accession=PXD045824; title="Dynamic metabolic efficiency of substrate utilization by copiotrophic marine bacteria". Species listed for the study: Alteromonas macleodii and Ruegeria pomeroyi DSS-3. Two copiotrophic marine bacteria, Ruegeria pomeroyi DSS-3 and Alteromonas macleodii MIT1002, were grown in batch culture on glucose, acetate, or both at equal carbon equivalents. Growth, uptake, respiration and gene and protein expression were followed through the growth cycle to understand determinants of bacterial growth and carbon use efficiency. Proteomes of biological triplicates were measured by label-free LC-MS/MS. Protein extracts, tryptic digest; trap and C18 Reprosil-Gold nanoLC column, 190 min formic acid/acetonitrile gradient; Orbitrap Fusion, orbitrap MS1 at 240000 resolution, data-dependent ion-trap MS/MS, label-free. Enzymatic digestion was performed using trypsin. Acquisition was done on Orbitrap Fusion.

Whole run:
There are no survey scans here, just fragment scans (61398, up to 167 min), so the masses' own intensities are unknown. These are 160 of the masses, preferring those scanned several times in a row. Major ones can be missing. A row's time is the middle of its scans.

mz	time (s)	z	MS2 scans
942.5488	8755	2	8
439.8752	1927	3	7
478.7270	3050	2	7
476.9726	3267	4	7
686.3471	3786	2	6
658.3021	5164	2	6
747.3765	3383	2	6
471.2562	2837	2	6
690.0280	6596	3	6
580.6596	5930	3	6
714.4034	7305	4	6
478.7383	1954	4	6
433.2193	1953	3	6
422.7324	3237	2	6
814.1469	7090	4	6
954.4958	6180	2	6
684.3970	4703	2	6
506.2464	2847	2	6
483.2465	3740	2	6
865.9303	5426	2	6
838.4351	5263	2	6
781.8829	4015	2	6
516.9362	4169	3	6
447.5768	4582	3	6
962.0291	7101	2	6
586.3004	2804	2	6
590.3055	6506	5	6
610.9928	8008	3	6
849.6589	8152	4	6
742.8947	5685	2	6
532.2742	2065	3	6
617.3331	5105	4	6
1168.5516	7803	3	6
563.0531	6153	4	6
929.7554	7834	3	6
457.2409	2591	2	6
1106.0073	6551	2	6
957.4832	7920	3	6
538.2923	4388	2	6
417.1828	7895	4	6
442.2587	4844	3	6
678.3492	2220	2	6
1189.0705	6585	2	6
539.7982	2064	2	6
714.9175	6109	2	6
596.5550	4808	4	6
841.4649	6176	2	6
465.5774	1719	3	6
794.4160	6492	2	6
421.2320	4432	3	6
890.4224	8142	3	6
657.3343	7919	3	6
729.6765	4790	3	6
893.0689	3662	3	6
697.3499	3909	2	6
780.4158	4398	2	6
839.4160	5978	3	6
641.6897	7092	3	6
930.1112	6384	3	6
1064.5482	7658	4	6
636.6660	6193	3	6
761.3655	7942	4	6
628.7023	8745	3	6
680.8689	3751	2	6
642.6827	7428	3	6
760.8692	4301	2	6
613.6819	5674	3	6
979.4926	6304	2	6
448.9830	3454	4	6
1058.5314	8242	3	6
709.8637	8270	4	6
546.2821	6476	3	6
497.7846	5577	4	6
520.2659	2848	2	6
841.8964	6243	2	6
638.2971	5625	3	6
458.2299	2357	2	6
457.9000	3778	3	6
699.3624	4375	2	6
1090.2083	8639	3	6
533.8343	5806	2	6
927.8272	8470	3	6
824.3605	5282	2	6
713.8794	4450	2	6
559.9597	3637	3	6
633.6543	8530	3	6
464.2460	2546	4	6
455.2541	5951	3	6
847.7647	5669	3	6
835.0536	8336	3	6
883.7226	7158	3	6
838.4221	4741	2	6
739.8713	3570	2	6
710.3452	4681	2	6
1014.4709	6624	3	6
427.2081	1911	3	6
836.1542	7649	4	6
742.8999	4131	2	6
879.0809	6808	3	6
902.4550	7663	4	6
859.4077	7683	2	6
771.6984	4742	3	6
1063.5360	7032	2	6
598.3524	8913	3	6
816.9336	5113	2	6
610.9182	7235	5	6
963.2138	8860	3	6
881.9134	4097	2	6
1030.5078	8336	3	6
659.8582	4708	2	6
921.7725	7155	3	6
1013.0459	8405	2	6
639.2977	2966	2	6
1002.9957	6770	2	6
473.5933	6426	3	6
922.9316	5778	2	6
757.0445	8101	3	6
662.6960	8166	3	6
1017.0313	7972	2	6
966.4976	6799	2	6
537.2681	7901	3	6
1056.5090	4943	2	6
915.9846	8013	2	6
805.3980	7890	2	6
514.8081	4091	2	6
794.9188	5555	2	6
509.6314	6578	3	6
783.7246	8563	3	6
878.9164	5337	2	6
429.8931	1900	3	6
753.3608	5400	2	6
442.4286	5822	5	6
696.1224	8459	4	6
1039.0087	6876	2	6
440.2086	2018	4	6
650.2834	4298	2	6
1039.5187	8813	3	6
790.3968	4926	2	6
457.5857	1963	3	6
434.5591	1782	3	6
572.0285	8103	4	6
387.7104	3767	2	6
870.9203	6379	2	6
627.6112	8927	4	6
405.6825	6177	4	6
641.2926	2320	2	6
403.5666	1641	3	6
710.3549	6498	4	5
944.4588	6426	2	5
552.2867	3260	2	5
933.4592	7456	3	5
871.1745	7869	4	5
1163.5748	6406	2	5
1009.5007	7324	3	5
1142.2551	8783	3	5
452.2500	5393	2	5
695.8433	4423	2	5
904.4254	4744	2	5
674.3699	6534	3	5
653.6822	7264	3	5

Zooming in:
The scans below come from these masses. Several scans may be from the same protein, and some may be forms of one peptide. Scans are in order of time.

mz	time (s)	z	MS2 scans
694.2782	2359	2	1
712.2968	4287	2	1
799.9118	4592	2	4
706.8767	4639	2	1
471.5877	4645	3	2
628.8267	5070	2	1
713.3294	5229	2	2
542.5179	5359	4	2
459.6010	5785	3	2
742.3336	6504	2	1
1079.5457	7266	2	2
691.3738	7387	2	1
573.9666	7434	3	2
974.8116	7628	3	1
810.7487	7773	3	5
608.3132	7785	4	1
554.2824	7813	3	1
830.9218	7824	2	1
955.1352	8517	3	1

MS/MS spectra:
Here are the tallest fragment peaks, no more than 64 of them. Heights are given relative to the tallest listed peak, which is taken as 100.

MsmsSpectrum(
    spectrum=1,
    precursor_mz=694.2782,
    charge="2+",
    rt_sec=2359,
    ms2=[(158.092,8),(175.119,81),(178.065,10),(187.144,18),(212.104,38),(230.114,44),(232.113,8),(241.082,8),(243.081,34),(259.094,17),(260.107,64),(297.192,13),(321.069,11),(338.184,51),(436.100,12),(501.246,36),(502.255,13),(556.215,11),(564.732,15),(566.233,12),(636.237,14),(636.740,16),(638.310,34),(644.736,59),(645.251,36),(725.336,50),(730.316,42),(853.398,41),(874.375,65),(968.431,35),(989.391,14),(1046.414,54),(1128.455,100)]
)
Peptide candidates:
- VC[Carbamidomethyl]C[Carbamidomethyl]DQSHYYR (near certain, 99%)
Annotation: y1-NH3 at 158.092, y1 at 175.119, a2 at 232.113, b2 at 260.107, C[Carbamidomethyl]C[Carbamidomethyl] internal at 321.069, y2 at 338.184, C[Carbamidomethyl]C[Carbamidomethyl]D internal at 436.100, y3 at 501.246, y8-NH3++ at 556.215, y8++ at 564.732, y9-NH3++ at 636.237, y9-NH3++ isotope at 636.740, y4 at 638.310, y5 at 725.336, y6 at 853.398, y7 at 968.431, y8 at 1128.455
Probably mixed in: GATLGDGSPNDNDR, charge 2, m/z 694.80; its peaks: b3 at 230.114, y6 at 730.316, y9 at 989.391, y10 at 1046.414

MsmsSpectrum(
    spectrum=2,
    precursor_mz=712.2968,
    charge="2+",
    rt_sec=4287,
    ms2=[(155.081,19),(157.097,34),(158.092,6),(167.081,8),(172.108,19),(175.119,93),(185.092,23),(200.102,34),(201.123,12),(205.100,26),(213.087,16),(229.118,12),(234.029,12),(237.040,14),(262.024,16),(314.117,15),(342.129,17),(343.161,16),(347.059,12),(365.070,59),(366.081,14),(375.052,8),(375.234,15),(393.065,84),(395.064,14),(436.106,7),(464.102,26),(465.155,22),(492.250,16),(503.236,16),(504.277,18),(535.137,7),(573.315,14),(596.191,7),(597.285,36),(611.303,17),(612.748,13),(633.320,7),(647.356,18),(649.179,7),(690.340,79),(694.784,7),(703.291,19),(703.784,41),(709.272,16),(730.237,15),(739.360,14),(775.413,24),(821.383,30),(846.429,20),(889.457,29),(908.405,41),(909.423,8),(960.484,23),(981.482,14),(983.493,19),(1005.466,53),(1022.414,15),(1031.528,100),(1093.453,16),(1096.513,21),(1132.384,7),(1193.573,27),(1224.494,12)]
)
Peptide candidates: no reliable match

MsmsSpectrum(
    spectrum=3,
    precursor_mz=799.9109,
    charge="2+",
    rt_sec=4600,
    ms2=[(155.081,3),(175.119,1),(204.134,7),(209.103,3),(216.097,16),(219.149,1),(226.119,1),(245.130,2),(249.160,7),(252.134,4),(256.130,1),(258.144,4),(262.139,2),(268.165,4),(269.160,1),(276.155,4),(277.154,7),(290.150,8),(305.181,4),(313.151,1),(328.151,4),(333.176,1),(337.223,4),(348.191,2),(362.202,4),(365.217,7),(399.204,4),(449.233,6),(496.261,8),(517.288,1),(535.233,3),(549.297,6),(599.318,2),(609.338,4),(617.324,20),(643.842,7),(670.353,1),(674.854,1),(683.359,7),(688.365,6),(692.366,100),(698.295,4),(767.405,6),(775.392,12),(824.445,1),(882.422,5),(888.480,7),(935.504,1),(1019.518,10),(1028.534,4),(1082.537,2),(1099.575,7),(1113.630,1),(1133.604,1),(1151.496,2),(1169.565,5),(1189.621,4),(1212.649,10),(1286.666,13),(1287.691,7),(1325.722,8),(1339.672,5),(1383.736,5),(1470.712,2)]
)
Peptide candidates:
- TNPPGLMISAPASGTGK (near certain, 99%)
Annotation: PG internal at 155.081, y2 at 204.134, b2 at 216.097, LM internal at 245.130, PPG internal at 252.134, SAP internal at 256.130, PGL internal at 268.165, y3 at 305.181, b3 at 313.151, y4 at 362.202, PPGL internal at 365.217, PGLM internal at 399.204, y5 at 449.233, PPGLM internal at 496.261, y7-H2O at 599.318, PPGLMI internal at 609.338, y7 at 617.324, y14++ at 643.842, y8-H2O at 670.353, y15-H2O++ at 683.359, y8 at 688.365, y15++ at 692.366, y9 at 775.392, y10 at 888.480, y11 at 1019.518, y13 at 1189.621, y14 at 1286.666, y15 at 1383.736
Probably mixed in: KMGISTVAIYSDADK, charge 2, m/z 799.91; its peaks: y2 at 262.139, y3 at 333.176, y5 at 535.233, y6 at 698.295, y8 at 882.422, y10 at 1082.537, y11 at 1169.565, y13 at 1339.672, y14 at 1470.712

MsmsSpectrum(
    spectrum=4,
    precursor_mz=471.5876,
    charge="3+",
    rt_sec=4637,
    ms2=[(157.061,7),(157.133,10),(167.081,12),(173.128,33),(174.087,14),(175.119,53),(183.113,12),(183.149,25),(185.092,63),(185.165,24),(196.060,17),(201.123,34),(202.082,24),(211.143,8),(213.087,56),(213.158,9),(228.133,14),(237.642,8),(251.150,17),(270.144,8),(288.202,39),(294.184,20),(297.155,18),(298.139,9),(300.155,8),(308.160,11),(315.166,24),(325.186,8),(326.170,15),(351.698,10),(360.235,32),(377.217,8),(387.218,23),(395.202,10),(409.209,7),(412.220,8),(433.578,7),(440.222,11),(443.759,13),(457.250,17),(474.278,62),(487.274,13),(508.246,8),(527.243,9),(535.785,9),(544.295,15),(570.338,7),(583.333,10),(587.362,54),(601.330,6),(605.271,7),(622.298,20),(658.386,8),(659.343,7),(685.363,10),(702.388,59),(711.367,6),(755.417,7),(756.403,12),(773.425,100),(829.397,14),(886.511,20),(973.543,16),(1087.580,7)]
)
Peptide candidates:
- DPINSLADLNGKR (near certain, 99%)
Annotation: SL-CO internal at 173.128, NS-CO internal at 174.087, y1 at 175.119, SL-H2O internal at 183.113, PI-CO internal at 183.149, a2 at 185.092, SL internal at 201.123, NS internal at 202.082, PI internal at 211.143, b2 at 213.087, IN internal at 228.133, y4++ at 237.642, y5++ at 294.184, INS-H2O internal at 297.155, LAD internal at 300.155, b3-H2O at 308.160, INS internal at 315.166, PIN internal at 325.186, b3 at 326.170, y6++ at 351.698, y3 at 360.235, y7++ at 387.218, PINS internal at 412.220, y8++ at 443.759, y4-NH3 at 457.250, y4 at 474.278, y9++ at 487.274, b5 at 527.243, y10-NH3++ at 535.785, y10++ at 544.295, y5-NH3 at 570.338, y5 at 587.362, y6-NH3 at 685.363, y6 at 702.388, b7 at 711.367, y7-H2O at 755.417, y7-NH3 at 756.403, y7 at 773.425, y8 at 886.511, y9 at 973.543, y10 at 1087.580

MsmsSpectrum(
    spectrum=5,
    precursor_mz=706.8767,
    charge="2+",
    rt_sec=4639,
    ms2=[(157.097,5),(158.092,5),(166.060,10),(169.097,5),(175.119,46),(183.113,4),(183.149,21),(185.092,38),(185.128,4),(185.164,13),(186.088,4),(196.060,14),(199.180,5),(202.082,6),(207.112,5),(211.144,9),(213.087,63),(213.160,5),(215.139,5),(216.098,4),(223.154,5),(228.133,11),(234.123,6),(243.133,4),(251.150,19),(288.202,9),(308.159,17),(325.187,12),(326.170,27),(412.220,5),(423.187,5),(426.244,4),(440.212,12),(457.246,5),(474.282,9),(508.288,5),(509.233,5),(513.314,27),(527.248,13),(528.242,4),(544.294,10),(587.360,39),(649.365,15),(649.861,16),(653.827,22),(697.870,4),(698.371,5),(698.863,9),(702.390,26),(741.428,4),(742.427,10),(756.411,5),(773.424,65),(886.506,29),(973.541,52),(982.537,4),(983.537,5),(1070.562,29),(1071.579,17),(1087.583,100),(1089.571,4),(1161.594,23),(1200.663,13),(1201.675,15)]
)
Same neutral mass as scan 4, in a different charge state and at about the same time. Shared peaks include scan 4's y4, y5, y6, y7, y8, y9, y10 and y10++.
Peptide candidates:
- DPINSLADLNGKR (near certain, 99%)
Annotation: y1-NH3 at 158.092, y1 at 175.119, PI-CO internal at 183.149, a2 at 185.092, LA internal at 185.128, NS internal at 202.082, PI internal at 211.144, b2 at 213.087, IN internal at 228.133, b3-H2O at 308.159, PIN internal at 325.187, b3 at 326.170, a4 at 412.220, b4-NH3 at 423.187, b4 at 440.212, y4-NH3 at 457.246, y4 at 474.282, b5-H2O at 509.233, b5 at 527.248, y10++ at 544.294, y5 at 587.360, y12++ at 649.365, y12++ isotope at 649.861, precursor-H2O++ at 697.870, precursor-NH3++ at 698.371, y6 at 702.390, y7 at 773.424, y8 at 886.506, y9 at 973.541, y10-NH3 at 1070.562, y10 at 1087.583, y11 at 1200.663, y11 isotope at 1201.675

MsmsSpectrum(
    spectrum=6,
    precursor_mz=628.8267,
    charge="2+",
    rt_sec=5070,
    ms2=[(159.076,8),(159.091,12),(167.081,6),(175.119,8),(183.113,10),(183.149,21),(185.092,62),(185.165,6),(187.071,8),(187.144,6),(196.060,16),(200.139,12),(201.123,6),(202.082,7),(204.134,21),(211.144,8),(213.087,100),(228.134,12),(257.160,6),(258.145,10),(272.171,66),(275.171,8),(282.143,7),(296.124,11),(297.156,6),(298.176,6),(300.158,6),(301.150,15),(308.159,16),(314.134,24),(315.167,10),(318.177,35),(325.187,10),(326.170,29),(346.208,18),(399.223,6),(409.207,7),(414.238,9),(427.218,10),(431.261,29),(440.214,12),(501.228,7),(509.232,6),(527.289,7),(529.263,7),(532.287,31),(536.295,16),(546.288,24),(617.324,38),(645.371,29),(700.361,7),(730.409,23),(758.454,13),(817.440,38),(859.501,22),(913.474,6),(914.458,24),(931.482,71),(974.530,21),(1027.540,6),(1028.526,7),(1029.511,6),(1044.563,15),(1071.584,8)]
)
Against scan 5, the neutral mass is about 156.10 Da lighter. Shared peaks include scan 5's b2, b3 and b4. Moved by the same mass: that scan's y4 to 318.177 (y3 here), y5 to 431.261 (y4 here), y6 to 546.288 (y5 here), y7 to 617.324 (y6 here), y8 to 730.409 (y7 here).
Peptide candidates:
- DPINSLADLNGK (near certain, 99%)
Annotation: SL-H2O internal at 183.113, PI-CO internal at 183.149, a2 at 185.092, IN-CO internal at 200.139, SL internal at 201.123, NS internal at 202.082, y2 at 204.134, PI internal at 211.144, b2 at 213.087, IN internal at 228.134, INS-H2O internal at 297.156, a3 at 298.176, y6-H2O++ at 300.158, y3-NH3 at 301.150, b3-H2O at 308.159, INS internal at 315.167, y3 at 318.177, PIN internal at 325.187, b3 at 326.170, y4-NH3 at 414.238, y4 at 431.261, b4 at 440.214, b5-H2O at 509.232, y5-NH3 at 529.263, y5 at 546.288, y6 at 617.324, y7 at 730.409, y8 at 817.440, y9-H2O at 913.474, y9-NH3 at 914.458, y9 at 931.482, y10-NH3 at 1027.540, y10 at 1044.563
Probably mixed in: ADPDTIIWAQK, charge 2, m/z 629.33; its peaks: b2 at 187.071, y2 at 275.171, y3 at 346.208, y4 at 532.287, y5 at 645.371, y6 at 758.454, y7 at 859.501, y8 at 974.530, y9 at 1071.584

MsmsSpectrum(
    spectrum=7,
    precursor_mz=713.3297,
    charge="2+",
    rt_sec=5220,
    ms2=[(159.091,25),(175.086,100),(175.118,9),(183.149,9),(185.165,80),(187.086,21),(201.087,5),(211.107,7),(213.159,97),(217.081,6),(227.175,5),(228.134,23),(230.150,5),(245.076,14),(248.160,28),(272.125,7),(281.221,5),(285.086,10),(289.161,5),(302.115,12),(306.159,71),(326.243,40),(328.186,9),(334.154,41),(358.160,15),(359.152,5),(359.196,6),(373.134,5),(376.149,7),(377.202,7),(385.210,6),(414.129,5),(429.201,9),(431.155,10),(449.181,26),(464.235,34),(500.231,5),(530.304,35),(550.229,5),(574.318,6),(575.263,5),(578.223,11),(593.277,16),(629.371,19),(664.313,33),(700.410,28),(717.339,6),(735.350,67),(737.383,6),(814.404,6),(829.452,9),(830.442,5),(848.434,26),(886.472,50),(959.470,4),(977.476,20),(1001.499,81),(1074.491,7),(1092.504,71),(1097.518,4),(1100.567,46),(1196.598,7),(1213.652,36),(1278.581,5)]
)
Peptide candidates:
- FWDEIAAESETK (near certain, 99%)
Annotation: imm W at 159.091, y2-H2O at 230.150, y2 at 248.160, AAE internal at 272.125, a2 at 306.159, b2 at 334.154, DEI internal at 358.160, AAES internal at 359.152, y3-H2O at 359.196, y3 at 377.202, EIAA internal at 385.210, WDE internal at 431.155, b3 at 449.181, y4 at 464.235, a4 at 550.229, y5-H2O at 575.263, b4 at 578.223, y5 at 593.277, y6 at 664.313, y7-H2O at 717.339, y7 at 735.350, y8 at 848.434, y9-H2O at 959.470, y9 at 977.476, y10-H2O at 1074.491, y10 at 1092.504, y11 at 1278.581
Probably mixed in: VILVDGEAVGAINR, charge 2, m/z 713.41; its peaks: y1 at 175.118, b2 at 213.159, y2 at 289.161, b3 at 326.243, y5 at 530.304, y6 at 629.371, y7 at 700.410, y8 at 829.452, y9 at 886.472, y10 at 1001.499, y11 at 1100.567, y12 at 1213.652

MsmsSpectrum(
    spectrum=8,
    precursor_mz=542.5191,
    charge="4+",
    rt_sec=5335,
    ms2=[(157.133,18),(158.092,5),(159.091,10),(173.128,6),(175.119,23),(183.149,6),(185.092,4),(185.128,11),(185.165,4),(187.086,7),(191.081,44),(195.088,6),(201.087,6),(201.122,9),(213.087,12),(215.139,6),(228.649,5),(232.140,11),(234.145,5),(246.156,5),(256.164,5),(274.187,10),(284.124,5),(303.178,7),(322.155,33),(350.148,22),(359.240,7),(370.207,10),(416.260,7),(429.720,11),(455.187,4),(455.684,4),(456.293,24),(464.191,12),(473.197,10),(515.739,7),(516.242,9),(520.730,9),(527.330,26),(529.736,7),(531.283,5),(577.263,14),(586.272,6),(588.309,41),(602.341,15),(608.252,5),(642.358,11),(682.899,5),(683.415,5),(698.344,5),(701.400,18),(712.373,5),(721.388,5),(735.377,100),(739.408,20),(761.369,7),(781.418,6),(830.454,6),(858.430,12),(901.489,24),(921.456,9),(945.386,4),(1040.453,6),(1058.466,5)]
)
Peptide candidates:
- GHEFHYSSILEQPDAPLAR (near certain, 99%)
Annotation: y1-NH3 at 158.092, y1 at 175.119, b2 at 195.088, y4++ at 228.649, y2 at 246.156, PDA internal at 284.124, y3 at 359.240, y7++ at 370.207, y4 at 456.293, b8-H2O++ at 464.191, b8++ at 473.197, b9-H2O++ at 520.730, y5 at 527.330, b9++ at 529.736, b10++ at 586.272, b5 at 608.252, y6 at 642.358, y7 at 739.408, b8 at 945.386, b9-H2O at 1040.453, b9 at 1058.466

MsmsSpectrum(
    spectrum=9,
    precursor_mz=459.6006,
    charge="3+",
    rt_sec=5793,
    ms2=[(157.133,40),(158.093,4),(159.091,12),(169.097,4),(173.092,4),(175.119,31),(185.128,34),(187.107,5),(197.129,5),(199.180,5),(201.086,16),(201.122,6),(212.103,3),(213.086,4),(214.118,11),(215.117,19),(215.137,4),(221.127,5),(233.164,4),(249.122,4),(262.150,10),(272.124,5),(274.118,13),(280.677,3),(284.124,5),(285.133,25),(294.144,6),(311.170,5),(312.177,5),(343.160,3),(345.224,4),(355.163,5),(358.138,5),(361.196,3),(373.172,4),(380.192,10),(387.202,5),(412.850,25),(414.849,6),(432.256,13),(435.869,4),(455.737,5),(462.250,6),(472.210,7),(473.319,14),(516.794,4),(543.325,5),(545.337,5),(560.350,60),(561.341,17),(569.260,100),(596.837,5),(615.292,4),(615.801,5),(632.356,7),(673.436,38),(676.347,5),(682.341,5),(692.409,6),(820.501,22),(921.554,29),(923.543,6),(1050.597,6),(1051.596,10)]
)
Peptide candidates:
- LAAAETFLSGLRK (near certain, 99%)
Annotation: a2 at 157.133, b2 at 185.128, AAA internal at 214.118, AAE internal at 272.124, y5++ at 280.677, AAAE internal at 343.160, AAET internal at 373.172, y4 at 473.319, y9-H2O++ at 516.794, y5-NH3 at 543.325, y5 at 560.350, y11++ at 596.837, y12++ at 632.356, y6 at 673.436, y7 at 820.501, y8 at 921.554, y9 at 1050.597
Probably mixed in: NPVSWLIPC[Carbamidomethyl]HR, charge 3, m/z 460.24; its peaks: y1 at 175.119, b2 at 212.103, b3 at 311.170, y2 at 312.177, y3 at 472.210, y4 at 569.260, y5 at 682.341

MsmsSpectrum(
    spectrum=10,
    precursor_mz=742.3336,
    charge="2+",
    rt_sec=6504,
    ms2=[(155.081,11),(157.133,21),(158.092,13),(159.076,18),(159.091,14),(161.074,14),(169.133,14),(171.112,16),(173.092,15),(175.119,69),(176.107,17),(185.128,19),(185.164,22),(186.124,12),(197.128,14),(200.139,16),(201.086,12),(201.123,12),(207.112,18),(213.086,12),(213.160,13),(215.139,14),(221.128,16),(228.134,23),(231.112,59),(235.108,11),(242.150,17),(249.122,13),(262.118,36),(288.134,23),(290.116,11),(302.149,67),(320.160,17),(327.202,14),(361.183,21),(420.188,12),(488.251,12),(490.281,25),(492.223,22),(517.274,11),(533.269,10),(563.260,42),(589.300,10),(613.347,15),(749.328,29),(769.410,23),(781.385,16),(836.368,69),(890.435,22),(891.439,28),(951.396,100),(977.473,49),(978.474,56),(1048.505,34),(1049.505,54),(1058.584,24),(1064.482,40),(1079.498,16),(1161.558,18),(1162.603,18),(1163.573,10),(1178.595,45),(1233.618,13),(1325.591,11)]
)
Peptide candidates:
- ASFNLDSWAMGER (near certain, 99%)
Annotation: y1-NH3 at 158.092, b2 at 159.076, imm W at 159.091, y1 at 175.119, b3-H2O at 288.134, y3 at 361.183, b4 at 420.188, y4 at 492.223, b5 at 533.269, y5 at 563.260, y7 at 836.368, y8 at 951.396, y9 at 1064.482, y11 at 1325.591
Probably mixed in: FTALASGEVDMLAR, charge 2, m/z 740.88; its peaks: b2 at 249.122, b3 at 320.160, y4 at 490.281, y8 at 890.435, y9 at 977.473, y10 at 1048.505

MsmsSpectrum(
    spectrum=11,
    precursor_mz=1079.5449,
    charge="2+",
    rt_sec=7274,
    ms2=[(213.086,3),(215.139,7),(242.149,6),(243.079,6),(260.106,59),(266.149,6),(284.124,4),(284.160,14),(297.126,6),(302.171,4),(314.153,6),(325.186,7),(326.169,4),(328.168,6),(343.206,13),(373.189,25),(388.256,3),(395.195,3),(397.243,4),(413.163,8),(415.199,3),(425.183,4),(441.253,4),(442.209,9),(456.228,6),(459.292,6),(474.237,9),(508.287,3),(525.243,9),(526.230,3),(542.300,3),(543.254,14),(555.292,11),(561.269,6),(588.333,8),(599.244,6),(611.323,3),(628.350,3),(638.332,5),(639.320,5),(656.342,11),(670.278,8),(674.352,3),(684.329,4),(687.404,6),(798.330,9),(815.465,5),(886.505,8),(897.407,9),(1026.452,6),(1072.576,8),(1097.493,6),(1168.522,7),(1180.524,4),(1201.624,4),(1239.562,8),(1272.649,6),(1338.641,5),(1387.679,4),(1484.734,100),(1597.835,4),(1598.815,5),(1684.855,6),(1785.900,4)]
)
Peptide candidates:
- MQLTSIPDAEWAQVEAAAVK (near certain, 99%)
Annotation: PD internal at 213.086, LT internal at 215.139, QL internal at 242.149, b2-NH3 at 243.079, b2 at 260.106, PDA internal at 284.124, LTS-H2O internal at 284.160, LTS internal at 302.171, IPD internal at 326.169, b3 at 373.189, y4 at 388.256, PDAE internal at 413.163, b4-H2O at 456.228, y5 at 459.292, b4 at 474.237, b5-H2O at 543.254, b5 at 561.269, y6 at 588.333, PDAEW internal at 599.244, b6-H2O at 656.342, PDAEWA internal at 670.278, b6 at 674.352, y7 at 687.404, y8 at 815.465, y9 at 886.505, y10 at 1072.576, y11 at 1201.624, y12 at 1272.649, y13 at 1387.679, y14 at 1484.734, y15 at 1597.835, y16 at 1684.855, y17 at 1785.900

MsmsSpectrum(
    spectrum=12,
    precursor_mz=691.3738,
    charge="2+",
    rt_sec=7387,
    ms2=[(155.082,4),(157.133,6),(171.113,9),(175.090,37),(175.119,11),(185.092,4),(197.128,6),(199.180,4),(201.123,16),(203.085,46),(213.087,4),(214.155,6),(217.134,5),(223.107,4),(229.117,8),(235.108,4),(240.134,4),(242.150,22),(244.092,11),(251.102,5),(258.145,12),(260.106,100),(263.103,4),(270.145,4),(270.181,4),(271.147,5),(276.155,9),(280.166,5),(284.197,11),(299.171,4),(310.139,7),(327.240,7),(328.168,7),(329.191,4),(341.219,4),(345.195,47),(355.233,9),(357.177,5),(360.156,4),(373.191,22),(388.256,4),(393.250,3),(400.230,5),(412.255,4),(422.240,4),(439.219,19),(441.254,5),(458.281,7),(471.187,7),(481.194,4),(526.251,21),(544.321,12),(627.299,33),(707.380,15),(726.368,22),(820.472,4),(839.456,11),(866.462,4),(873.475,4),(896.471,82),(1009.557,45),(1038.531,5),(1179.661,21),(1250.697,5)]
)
Peptide candidates:
- MAGLLGLVTSYEK (near certain, 99%)
Annotation: GL internal at 171.113, a2 at 175.090, VT internal at 201.123, b2 at 203.085, SY-CO internal at 223.107, AGL internal at 242.150, SY internal at 251.102, y2-H2O at 258.145, b3 at 260.106, GLV internal at 270.181, y2 at 276.155, GLL internal at 284.197, GLLG internal at 341.219, a4 at 345.195, AGLL internal at 355.233, b4 at 373.191, y3 at 439.219, TSYE internal at 481.194, y4 at 526.251, y5 at 627.299, y6 at 726.368, y7 at 839.456, y8 at 896.471, y9 at 1009.557, y11 at 1179.661, y12 at 1250.697

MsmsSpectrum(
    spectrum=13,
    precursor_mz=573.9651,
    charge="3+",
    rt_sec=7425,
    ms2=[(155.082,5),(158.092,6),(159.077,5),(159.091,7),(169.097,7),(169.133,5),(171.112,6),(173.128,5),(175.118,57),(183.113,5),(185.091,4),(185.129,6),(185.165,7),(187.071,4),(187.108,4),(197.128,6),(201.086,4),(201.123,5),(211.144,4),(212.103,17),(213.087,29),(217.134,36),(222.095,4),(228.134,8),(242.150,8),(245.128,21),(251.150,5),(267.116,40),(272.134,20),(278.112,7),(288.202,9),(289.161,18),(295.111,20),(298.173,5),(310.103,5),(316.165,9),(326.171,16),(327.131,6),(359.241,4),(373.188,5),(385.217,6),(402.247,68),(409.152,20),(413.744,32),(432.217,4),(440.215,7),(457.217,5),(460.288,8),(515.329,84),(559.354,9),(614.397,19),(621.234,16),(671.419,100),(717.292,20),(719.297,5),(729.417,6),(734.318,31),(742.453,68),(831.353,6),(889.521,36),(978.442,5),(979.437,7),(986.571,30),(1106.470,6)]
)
Peptide candidates:
- MYNPDLPFAGVILNR (near certain, 99%)
Annotation: y1-NH3 at 158.092, y1 at 175.118, PD-CO internal at 185.091, LP internal at 211.144, NP internal at 212.103, PD internal at 213.087, PF-CO internal at 217.134, LN internal at 228.134, PF internal at 245.128, a2 at 267.116, y2-NH3 at 272.134, YN internal at 278.112, y2 at 289.161, b2 at 295.111, PFA internal at 316.165, PDL internal at 326.171, NPD internal at 327.131, PFAG internal at 373.188, y3-NH3 at 385.217, y3 at 402.247, b3 at 409.152, NPDL internal at 440.215, y4 at 515.329, y5 at 614.397, b5 at 621.234, y6 at 671.419, b6-NH3 at 717.292, b6 at 734.318, y7 at 742.453, y8 at 889.521, b8 at 978.442, y9 at 986.571

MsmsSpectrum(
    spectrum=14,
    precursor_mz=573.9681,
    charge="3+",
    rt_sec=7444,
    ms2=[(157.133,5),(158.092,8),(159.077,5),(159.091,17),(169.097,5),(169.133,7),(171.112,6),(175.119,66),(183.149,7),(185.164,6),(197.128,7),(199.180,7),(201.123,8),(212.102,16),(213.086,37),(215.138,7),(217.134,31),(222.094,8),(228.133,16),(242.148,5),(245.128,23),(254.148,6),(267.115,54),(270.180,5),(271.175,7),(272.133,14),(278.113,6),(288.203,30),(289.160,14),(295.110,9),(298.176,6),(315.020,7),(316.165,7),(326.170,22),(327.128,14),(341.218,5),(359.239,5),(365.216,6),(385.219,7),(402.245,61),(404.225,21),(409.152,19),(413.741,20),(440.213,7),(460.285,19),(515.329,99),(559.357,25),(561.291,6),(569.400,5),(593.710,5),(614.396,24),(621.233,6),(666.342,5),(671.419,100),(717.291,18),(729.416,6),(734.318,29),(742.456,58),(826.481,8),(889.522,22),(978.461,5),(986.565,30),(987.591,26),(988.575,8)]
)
The same precursor as scan 13 and at about the same time. Shared peaks include that scan's y2, y3, y4, y5, y6, y7, y8 and y9.
Peptide candidates:
- MYNPDLPFAGVILNR (near certain, 99%)
Annotation: y1-NH3 at 158.092, y1 at 175.119, NP internal at 212.102, PD internal at 213.086, PF-CO internal at 217.134, LN internal at 228.133, PF internal at 245.128, a2 at 267.115, GVI internal at 270.180, y2-NH3 at 272.133, YN internal at 278.113, y2 at 289.160, b2 at 295.110, PFA internal at 316.165, PDL internal at 326.170, NPD internal at 327.128, ILN internal at 341.218, y3-NH3 at 385.219, y3 at 402.245, b3 at 409.152, NPDL internal at 440.213, y4 at 515.329, y5 at 614.396, b5 at 621.233, y6 at 671.419, b6-NH3 at 717.291, b6 at 734.318, y7 at 742.456, y8 at 889.522, y9 at 986.565

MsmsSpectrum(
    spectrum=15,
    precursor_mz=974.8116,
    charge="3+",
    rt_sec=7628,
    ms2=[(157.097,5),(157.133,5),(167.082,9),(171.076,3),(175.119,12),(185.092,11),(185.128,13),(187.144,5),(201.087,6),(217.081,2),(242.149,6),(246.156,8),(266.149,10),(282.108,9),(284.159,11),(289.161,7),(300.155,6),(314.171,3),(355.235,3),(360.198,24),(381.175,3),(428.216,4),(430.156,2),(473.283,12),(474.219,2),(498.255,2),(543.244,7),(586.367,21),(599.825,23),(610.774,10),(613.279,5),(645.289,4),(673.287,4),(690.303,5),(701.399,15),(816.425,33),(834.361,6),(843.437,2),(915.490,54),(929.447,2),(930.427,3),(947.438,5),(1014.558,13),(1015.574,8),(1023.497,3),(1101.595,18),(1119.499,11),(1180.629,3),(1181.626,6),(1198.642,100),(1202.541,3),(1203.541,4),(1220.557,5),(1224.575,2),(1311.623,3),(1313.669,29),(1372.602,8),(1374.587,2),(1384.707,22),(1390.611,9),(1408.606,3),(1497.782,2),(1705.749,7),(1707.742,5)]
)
Peptide candidates: no reliable match

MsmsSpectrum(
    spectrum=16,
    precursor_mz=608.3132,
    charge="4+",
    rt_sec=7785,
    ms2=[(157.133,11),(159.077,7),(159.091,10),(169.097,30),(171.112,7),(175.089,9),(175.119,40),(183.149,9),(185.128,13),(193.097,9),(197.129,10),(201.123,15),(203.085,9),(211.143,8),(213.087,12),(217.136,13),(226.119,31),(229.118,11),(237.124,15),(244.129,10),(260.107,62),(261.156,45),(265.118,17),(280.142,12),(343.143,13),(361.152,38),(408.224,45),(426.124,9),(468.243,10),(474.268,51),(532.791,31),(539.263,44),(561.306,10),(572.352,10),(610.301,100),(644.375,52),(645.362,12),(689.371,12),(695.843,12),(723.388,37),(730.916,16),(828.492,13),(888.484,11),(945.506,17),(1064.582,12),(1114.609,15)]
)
Peptide candidates:
- MQTYAGPALAAHVIDPAIAMFNK (very likely, 90%)
Annotation: AL-CO internal at 157.133, PA internal at 169.097, AM-CO internal at 175.089, AL internal at 185.128, ID-CO internal at 201.123, AM internal at 203.085, DP internal at 213.087, AGP internal at 226.119, ID internal at 229.118, TY-CO internal at 237.124, y2-NH3 at 244.129, b2 at 260.107, y2 at 261.156, TY internal at 265.118, AAH internal at 280.142, b3-H2O at 343.143, b3 at 361.152, y3 at 408.224, y4 at 539.263, y16+++ at 561.306, y5 at 610.301, y6 at 723.388, y19-NH3++ at 945.506

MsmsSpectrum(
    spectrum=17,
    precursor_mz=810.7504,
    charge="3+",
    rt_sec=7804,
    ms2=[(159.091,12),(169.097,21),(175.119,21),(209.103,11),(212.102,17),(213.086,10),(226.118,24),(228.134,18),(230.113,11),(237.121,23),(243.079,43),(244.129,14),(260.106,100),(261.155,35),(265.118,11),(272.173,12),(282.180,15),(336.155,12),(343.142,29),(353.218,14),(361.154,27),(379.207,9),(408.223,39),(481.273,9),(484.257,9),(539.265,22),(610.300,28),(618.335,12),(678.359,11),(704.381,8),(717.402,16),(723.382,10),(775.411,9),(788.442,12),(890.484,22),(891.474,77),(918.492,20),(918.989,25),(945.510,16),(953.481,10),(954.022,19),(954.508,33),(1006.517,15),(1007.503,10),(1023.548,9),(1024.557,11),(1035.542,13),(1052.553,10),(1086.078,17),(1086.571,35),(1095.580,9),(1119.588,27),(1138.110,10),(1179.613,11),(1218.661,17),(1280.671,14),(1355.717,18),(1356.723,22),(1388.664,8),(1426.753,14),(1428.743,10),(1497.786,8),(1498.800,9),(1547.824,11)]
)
The same neutral mass as scan 16, in a different charge state and at about the same time. The peaks in common include that scan's b2, b3, y2, y3, y4, y5 and y6.
Peptide candidates:
- MQTYAGPALAAHVIDPAIAMFNK (near certain, 99%)
Annotation: PA internal at 169.097, AH internal at 209.103, QT-H2O internal at 212.102, DP internal at 213.086, AGP internal at 226.118, QT internal at 230.113, TY-CO internal at 237.121, b2-NH3 at 243.079, y2-NH3 at 244.129, b2 at 260.106, y2 at 261.155, TY internal at 265.118, PAL internal at 282.180, TYA internal at 336.155, b3-H2O at 343.142, PALA internal at 353.218, b3 at 361.154, AAHV internal at 379.207, y3 at 408.223, PAIAM internal at 484.257, y4 at 539.265, y5 at 610.300, y12++ at 678.359, y6 at 723.382, y8 at 891.474, y18++ at 918.492, y18++ isotope at 918.989, y19-NH3++ at 945.510, y19++ at 954.022, y20++ at 1035.542, y21++ at 1086.078, y21++ isotope at 1086.571, y10 at 1119.588, y11 at 1218.661, y12 at 1355.717, y12 isotope at 1356.723, y13 at 1426.753, y14 at 1497.786, y14 isotope at 1498.800

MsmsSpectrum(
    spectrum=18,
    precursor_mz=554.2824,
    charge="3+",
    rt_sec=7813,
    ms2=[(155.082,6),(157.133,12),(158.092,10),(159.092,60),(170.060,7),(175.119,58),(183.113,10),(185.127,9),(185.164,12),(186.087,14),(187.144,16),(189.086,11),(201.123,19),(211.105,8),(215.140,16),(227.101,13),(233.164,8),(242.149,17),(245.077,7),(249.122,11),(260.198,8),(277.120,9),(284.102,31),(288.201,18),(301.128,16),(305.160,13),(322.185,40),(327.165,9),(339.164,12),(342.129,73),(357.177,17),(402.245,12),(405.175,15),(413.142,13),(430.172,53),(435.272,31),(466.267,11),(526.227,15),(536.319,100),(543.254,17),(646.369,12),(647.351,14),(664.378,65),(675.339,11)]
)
Peptide candidates:
- WNELPEDLQTLFR (near certain, 99%)
Annotation: y1-NH3 at 158.092, imm W at 159.092, y1 at 175.119, TL-CO internal at 187.144, TL internal at 215.140, PE internal at 227.101, LQ internal at 242.149, ED internal at 245.077, b2-NH3 at 284.102, b2 at 301.128, y2-NH3 at 305.160, y2 at 322.185, NEL-H2O internal at 339.164, PED internal at 342.129, NEL internal at 357.177, b3-NH3 at 413.142, b3 at 430.172, y3 at 435.272, b4-NH3 at 526.227, y4 at 536.319, b4 at 543.254, y5-H2O at 646.369, y5-NH3 at 647.351, y5 at 664.378

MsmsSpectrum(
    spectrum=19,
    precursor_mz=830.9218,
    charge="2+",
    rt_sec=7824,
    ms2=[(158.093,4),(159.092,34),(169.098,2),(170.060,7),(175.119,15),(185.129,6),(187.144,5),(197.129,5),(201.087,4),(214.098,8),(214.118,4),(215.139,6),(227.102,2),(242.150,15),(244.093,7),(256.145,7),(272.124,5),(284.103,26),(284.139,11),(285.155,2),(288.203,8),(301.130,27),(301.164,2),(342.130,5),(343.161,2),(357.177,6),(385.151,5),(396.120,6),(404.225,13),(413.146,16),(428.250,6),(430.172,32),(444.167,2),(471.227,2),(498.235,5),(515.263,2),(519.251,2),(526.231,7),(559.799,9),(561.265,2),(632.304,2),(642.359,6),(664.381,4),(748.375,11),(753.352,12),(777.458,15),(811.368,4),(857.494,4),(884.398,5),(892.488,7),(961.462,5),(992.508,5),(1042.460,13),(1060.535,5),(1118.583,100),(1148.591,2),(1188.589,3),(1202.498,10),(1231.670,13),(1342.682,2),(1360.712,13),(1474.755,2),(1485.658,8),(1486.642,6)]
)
The same neutral mass as scan 18, in a different charge state and at about the same time. Shared peaks include scan 18's b2, b3, y1 and y5.
Peptide candidates:
- WNELPEDLQTLFR (near certain, 98%)
Annotation: y1-NH3 at 158.093, imm W at 159.092, y1 at 175.119, TL-CO internal at 187.144, TL-H2O internal at 197.129, TL internal at 215.139, PE internal at 227.102, LQ internal at 242.150, NE internal at 244.093, b2-NH3 at 284.103, b2 at 301.130, PED internal at 342.130, NEL internal at 357.177, b3-NH3 at 413.146, b3 at 430.172, b4-NH3 at 526.231, y9++ at 559.799, y5 at 664.381, y6 at 777.458, y7 at 892.488, y9 at 1118.583, y10 at 1231.670, y11 at 1360.712, y12 at 1474.755
Probably mixed in: AAAEAFALAGMPWC[Carbamidomethyl]GTMSFDTAGR, charge 3, m/z 830.37; its peaks: b3 at 214.118, b4 at 343.161, y4 at 404.225, y5 at 519.251, b6 at 561.265, b7 at 632.304, y7 at 753.352, y8 at 884.398, y10 at 1042.460, y11 at 1202.498

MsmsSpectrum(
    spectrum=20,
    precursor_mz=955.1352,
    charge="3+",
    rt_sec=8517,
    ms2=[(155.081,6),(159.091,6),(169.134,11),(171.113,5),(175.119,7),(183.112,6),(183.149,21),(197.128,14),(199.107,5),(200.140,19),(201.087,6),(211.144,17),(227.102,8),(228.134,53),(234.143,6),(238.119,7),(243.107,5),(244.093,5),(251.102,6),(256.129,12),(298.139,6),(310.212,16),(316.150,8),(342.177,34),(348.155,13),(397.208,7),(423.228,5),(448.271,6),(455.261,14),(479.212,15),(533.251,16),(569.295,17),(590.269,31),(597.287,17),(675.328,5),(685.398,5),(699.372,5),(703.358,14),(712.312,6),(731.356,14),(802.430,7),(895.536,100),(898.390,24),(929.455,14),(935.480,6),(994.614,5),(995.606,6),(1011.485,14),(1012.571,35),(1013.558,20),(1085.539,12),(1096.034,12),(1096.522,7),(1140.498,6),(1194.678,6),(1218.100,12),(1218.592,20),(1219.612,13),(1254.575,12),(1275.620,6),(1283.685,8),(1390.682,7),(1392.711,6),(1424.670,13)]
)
Peptide candidates:
- YSLDVPVLFNQYGLNEIWDAEYSK (near certain, 99%)
Annotation: imm W at 159.091, y3++ at 199.107, y2 at 234.143, b2 at 251.102, y3 at 397.208, b4 at 479.212, y5 at 597.287, b6 at 675.328, y6 at 712.312, y7 at 898.390, y8 at 1011.485, y9 at 1140.498, y10 at 1254.575, y12 at 1424.670

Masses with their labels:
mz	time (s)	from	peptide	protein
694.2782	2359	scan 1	VC[Carbamidomethyl]C[Carbamidomethyl]DQSHYYR	Bacterial extracellular solute-binding protein, family 7 (Q5LQ89)
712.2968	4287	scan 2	unassigned	-
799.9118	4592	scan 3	TNPPGLMISAPASGTGK	cobB
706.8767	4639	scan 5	DPINSLADLNGKR	Bacterial extracellular solute-binding protein, family 7 (Q5LQ89)
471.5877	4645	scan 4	DPINSLADLNGKR	Bacterial extracellular solute-binding protein, family 7 (Q5LQ89)
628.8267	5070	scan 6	DPINSLADLNGK	Bacterial extracellular solute-binding protein, family 7 (Q5LQ89)
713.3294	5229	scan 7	FWDEIAAESETK	Bacterial extracellular solute-binding protein, family 7 (Q5LQ89)
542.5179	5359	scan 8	GHEFHYSSILEQPDAPLAR	cobB
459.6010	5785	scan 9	LAAAETFLSGLRK	cobB
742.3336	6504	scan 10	ASFNLDSWAMGER	cobB
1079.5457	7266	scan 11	MQLTSIPDAEWAQVEAAAVK	Bacterial extracellular solute-binding protein, family 7 (Q5LQ89)
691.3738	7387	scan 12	MAGLLGLVTSYEK	cobB
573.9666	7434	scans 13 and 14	MYNPDLPFAGVILNR	cobB
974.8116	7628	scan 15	unassigned	-
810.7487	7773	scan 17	MQTYAGPALAAHVIDPAIAMFNK	Bacterial extracellular solute-binding protein, family 7 (Q5LQ89)
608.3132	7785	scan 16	MQTYAGPALAAHVIDPAIAMFNK	Bacterial extracellular solute-binding protein, family 7 (Q5LQ89)
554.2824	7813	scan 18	WNELPEDLQTLFR	Bacterial extracellular solute-binding protein, family 7 (Q5LQ89)
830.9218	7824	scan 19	WNELPEDLQTLFR	Bacterial extracellular solute-binding protein, family 7 (Q5LQ89)
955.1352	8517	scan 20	YSLDVPVLFNQYGLNEIWDAEYSK	Bacterial extracellular solute-binding protein, family 7 (Q5LQ89)

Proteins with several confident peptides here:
- Scans 1, 4, 5, 6, 7, 11, 16, 17, 18, 19 and 20: 8 peptides of Bacterial extracellular solute-binding protein, family 7 (SPO2606, Q5LQ89). These scans cover residues 34-56, 116-139, 159-171, 249-271 and 289-320 of its 344 residues.
- Scans 3, 8, 9, 10, 12, 13 and 14: 6 peptides of Hydrogenobyrinate a,c-diamide synthase (cobB, Q5LPH6). These scans cover residues 2-18, 58-70, 141-155, 306-318, 349-361 and 388-406 of its 438 residues.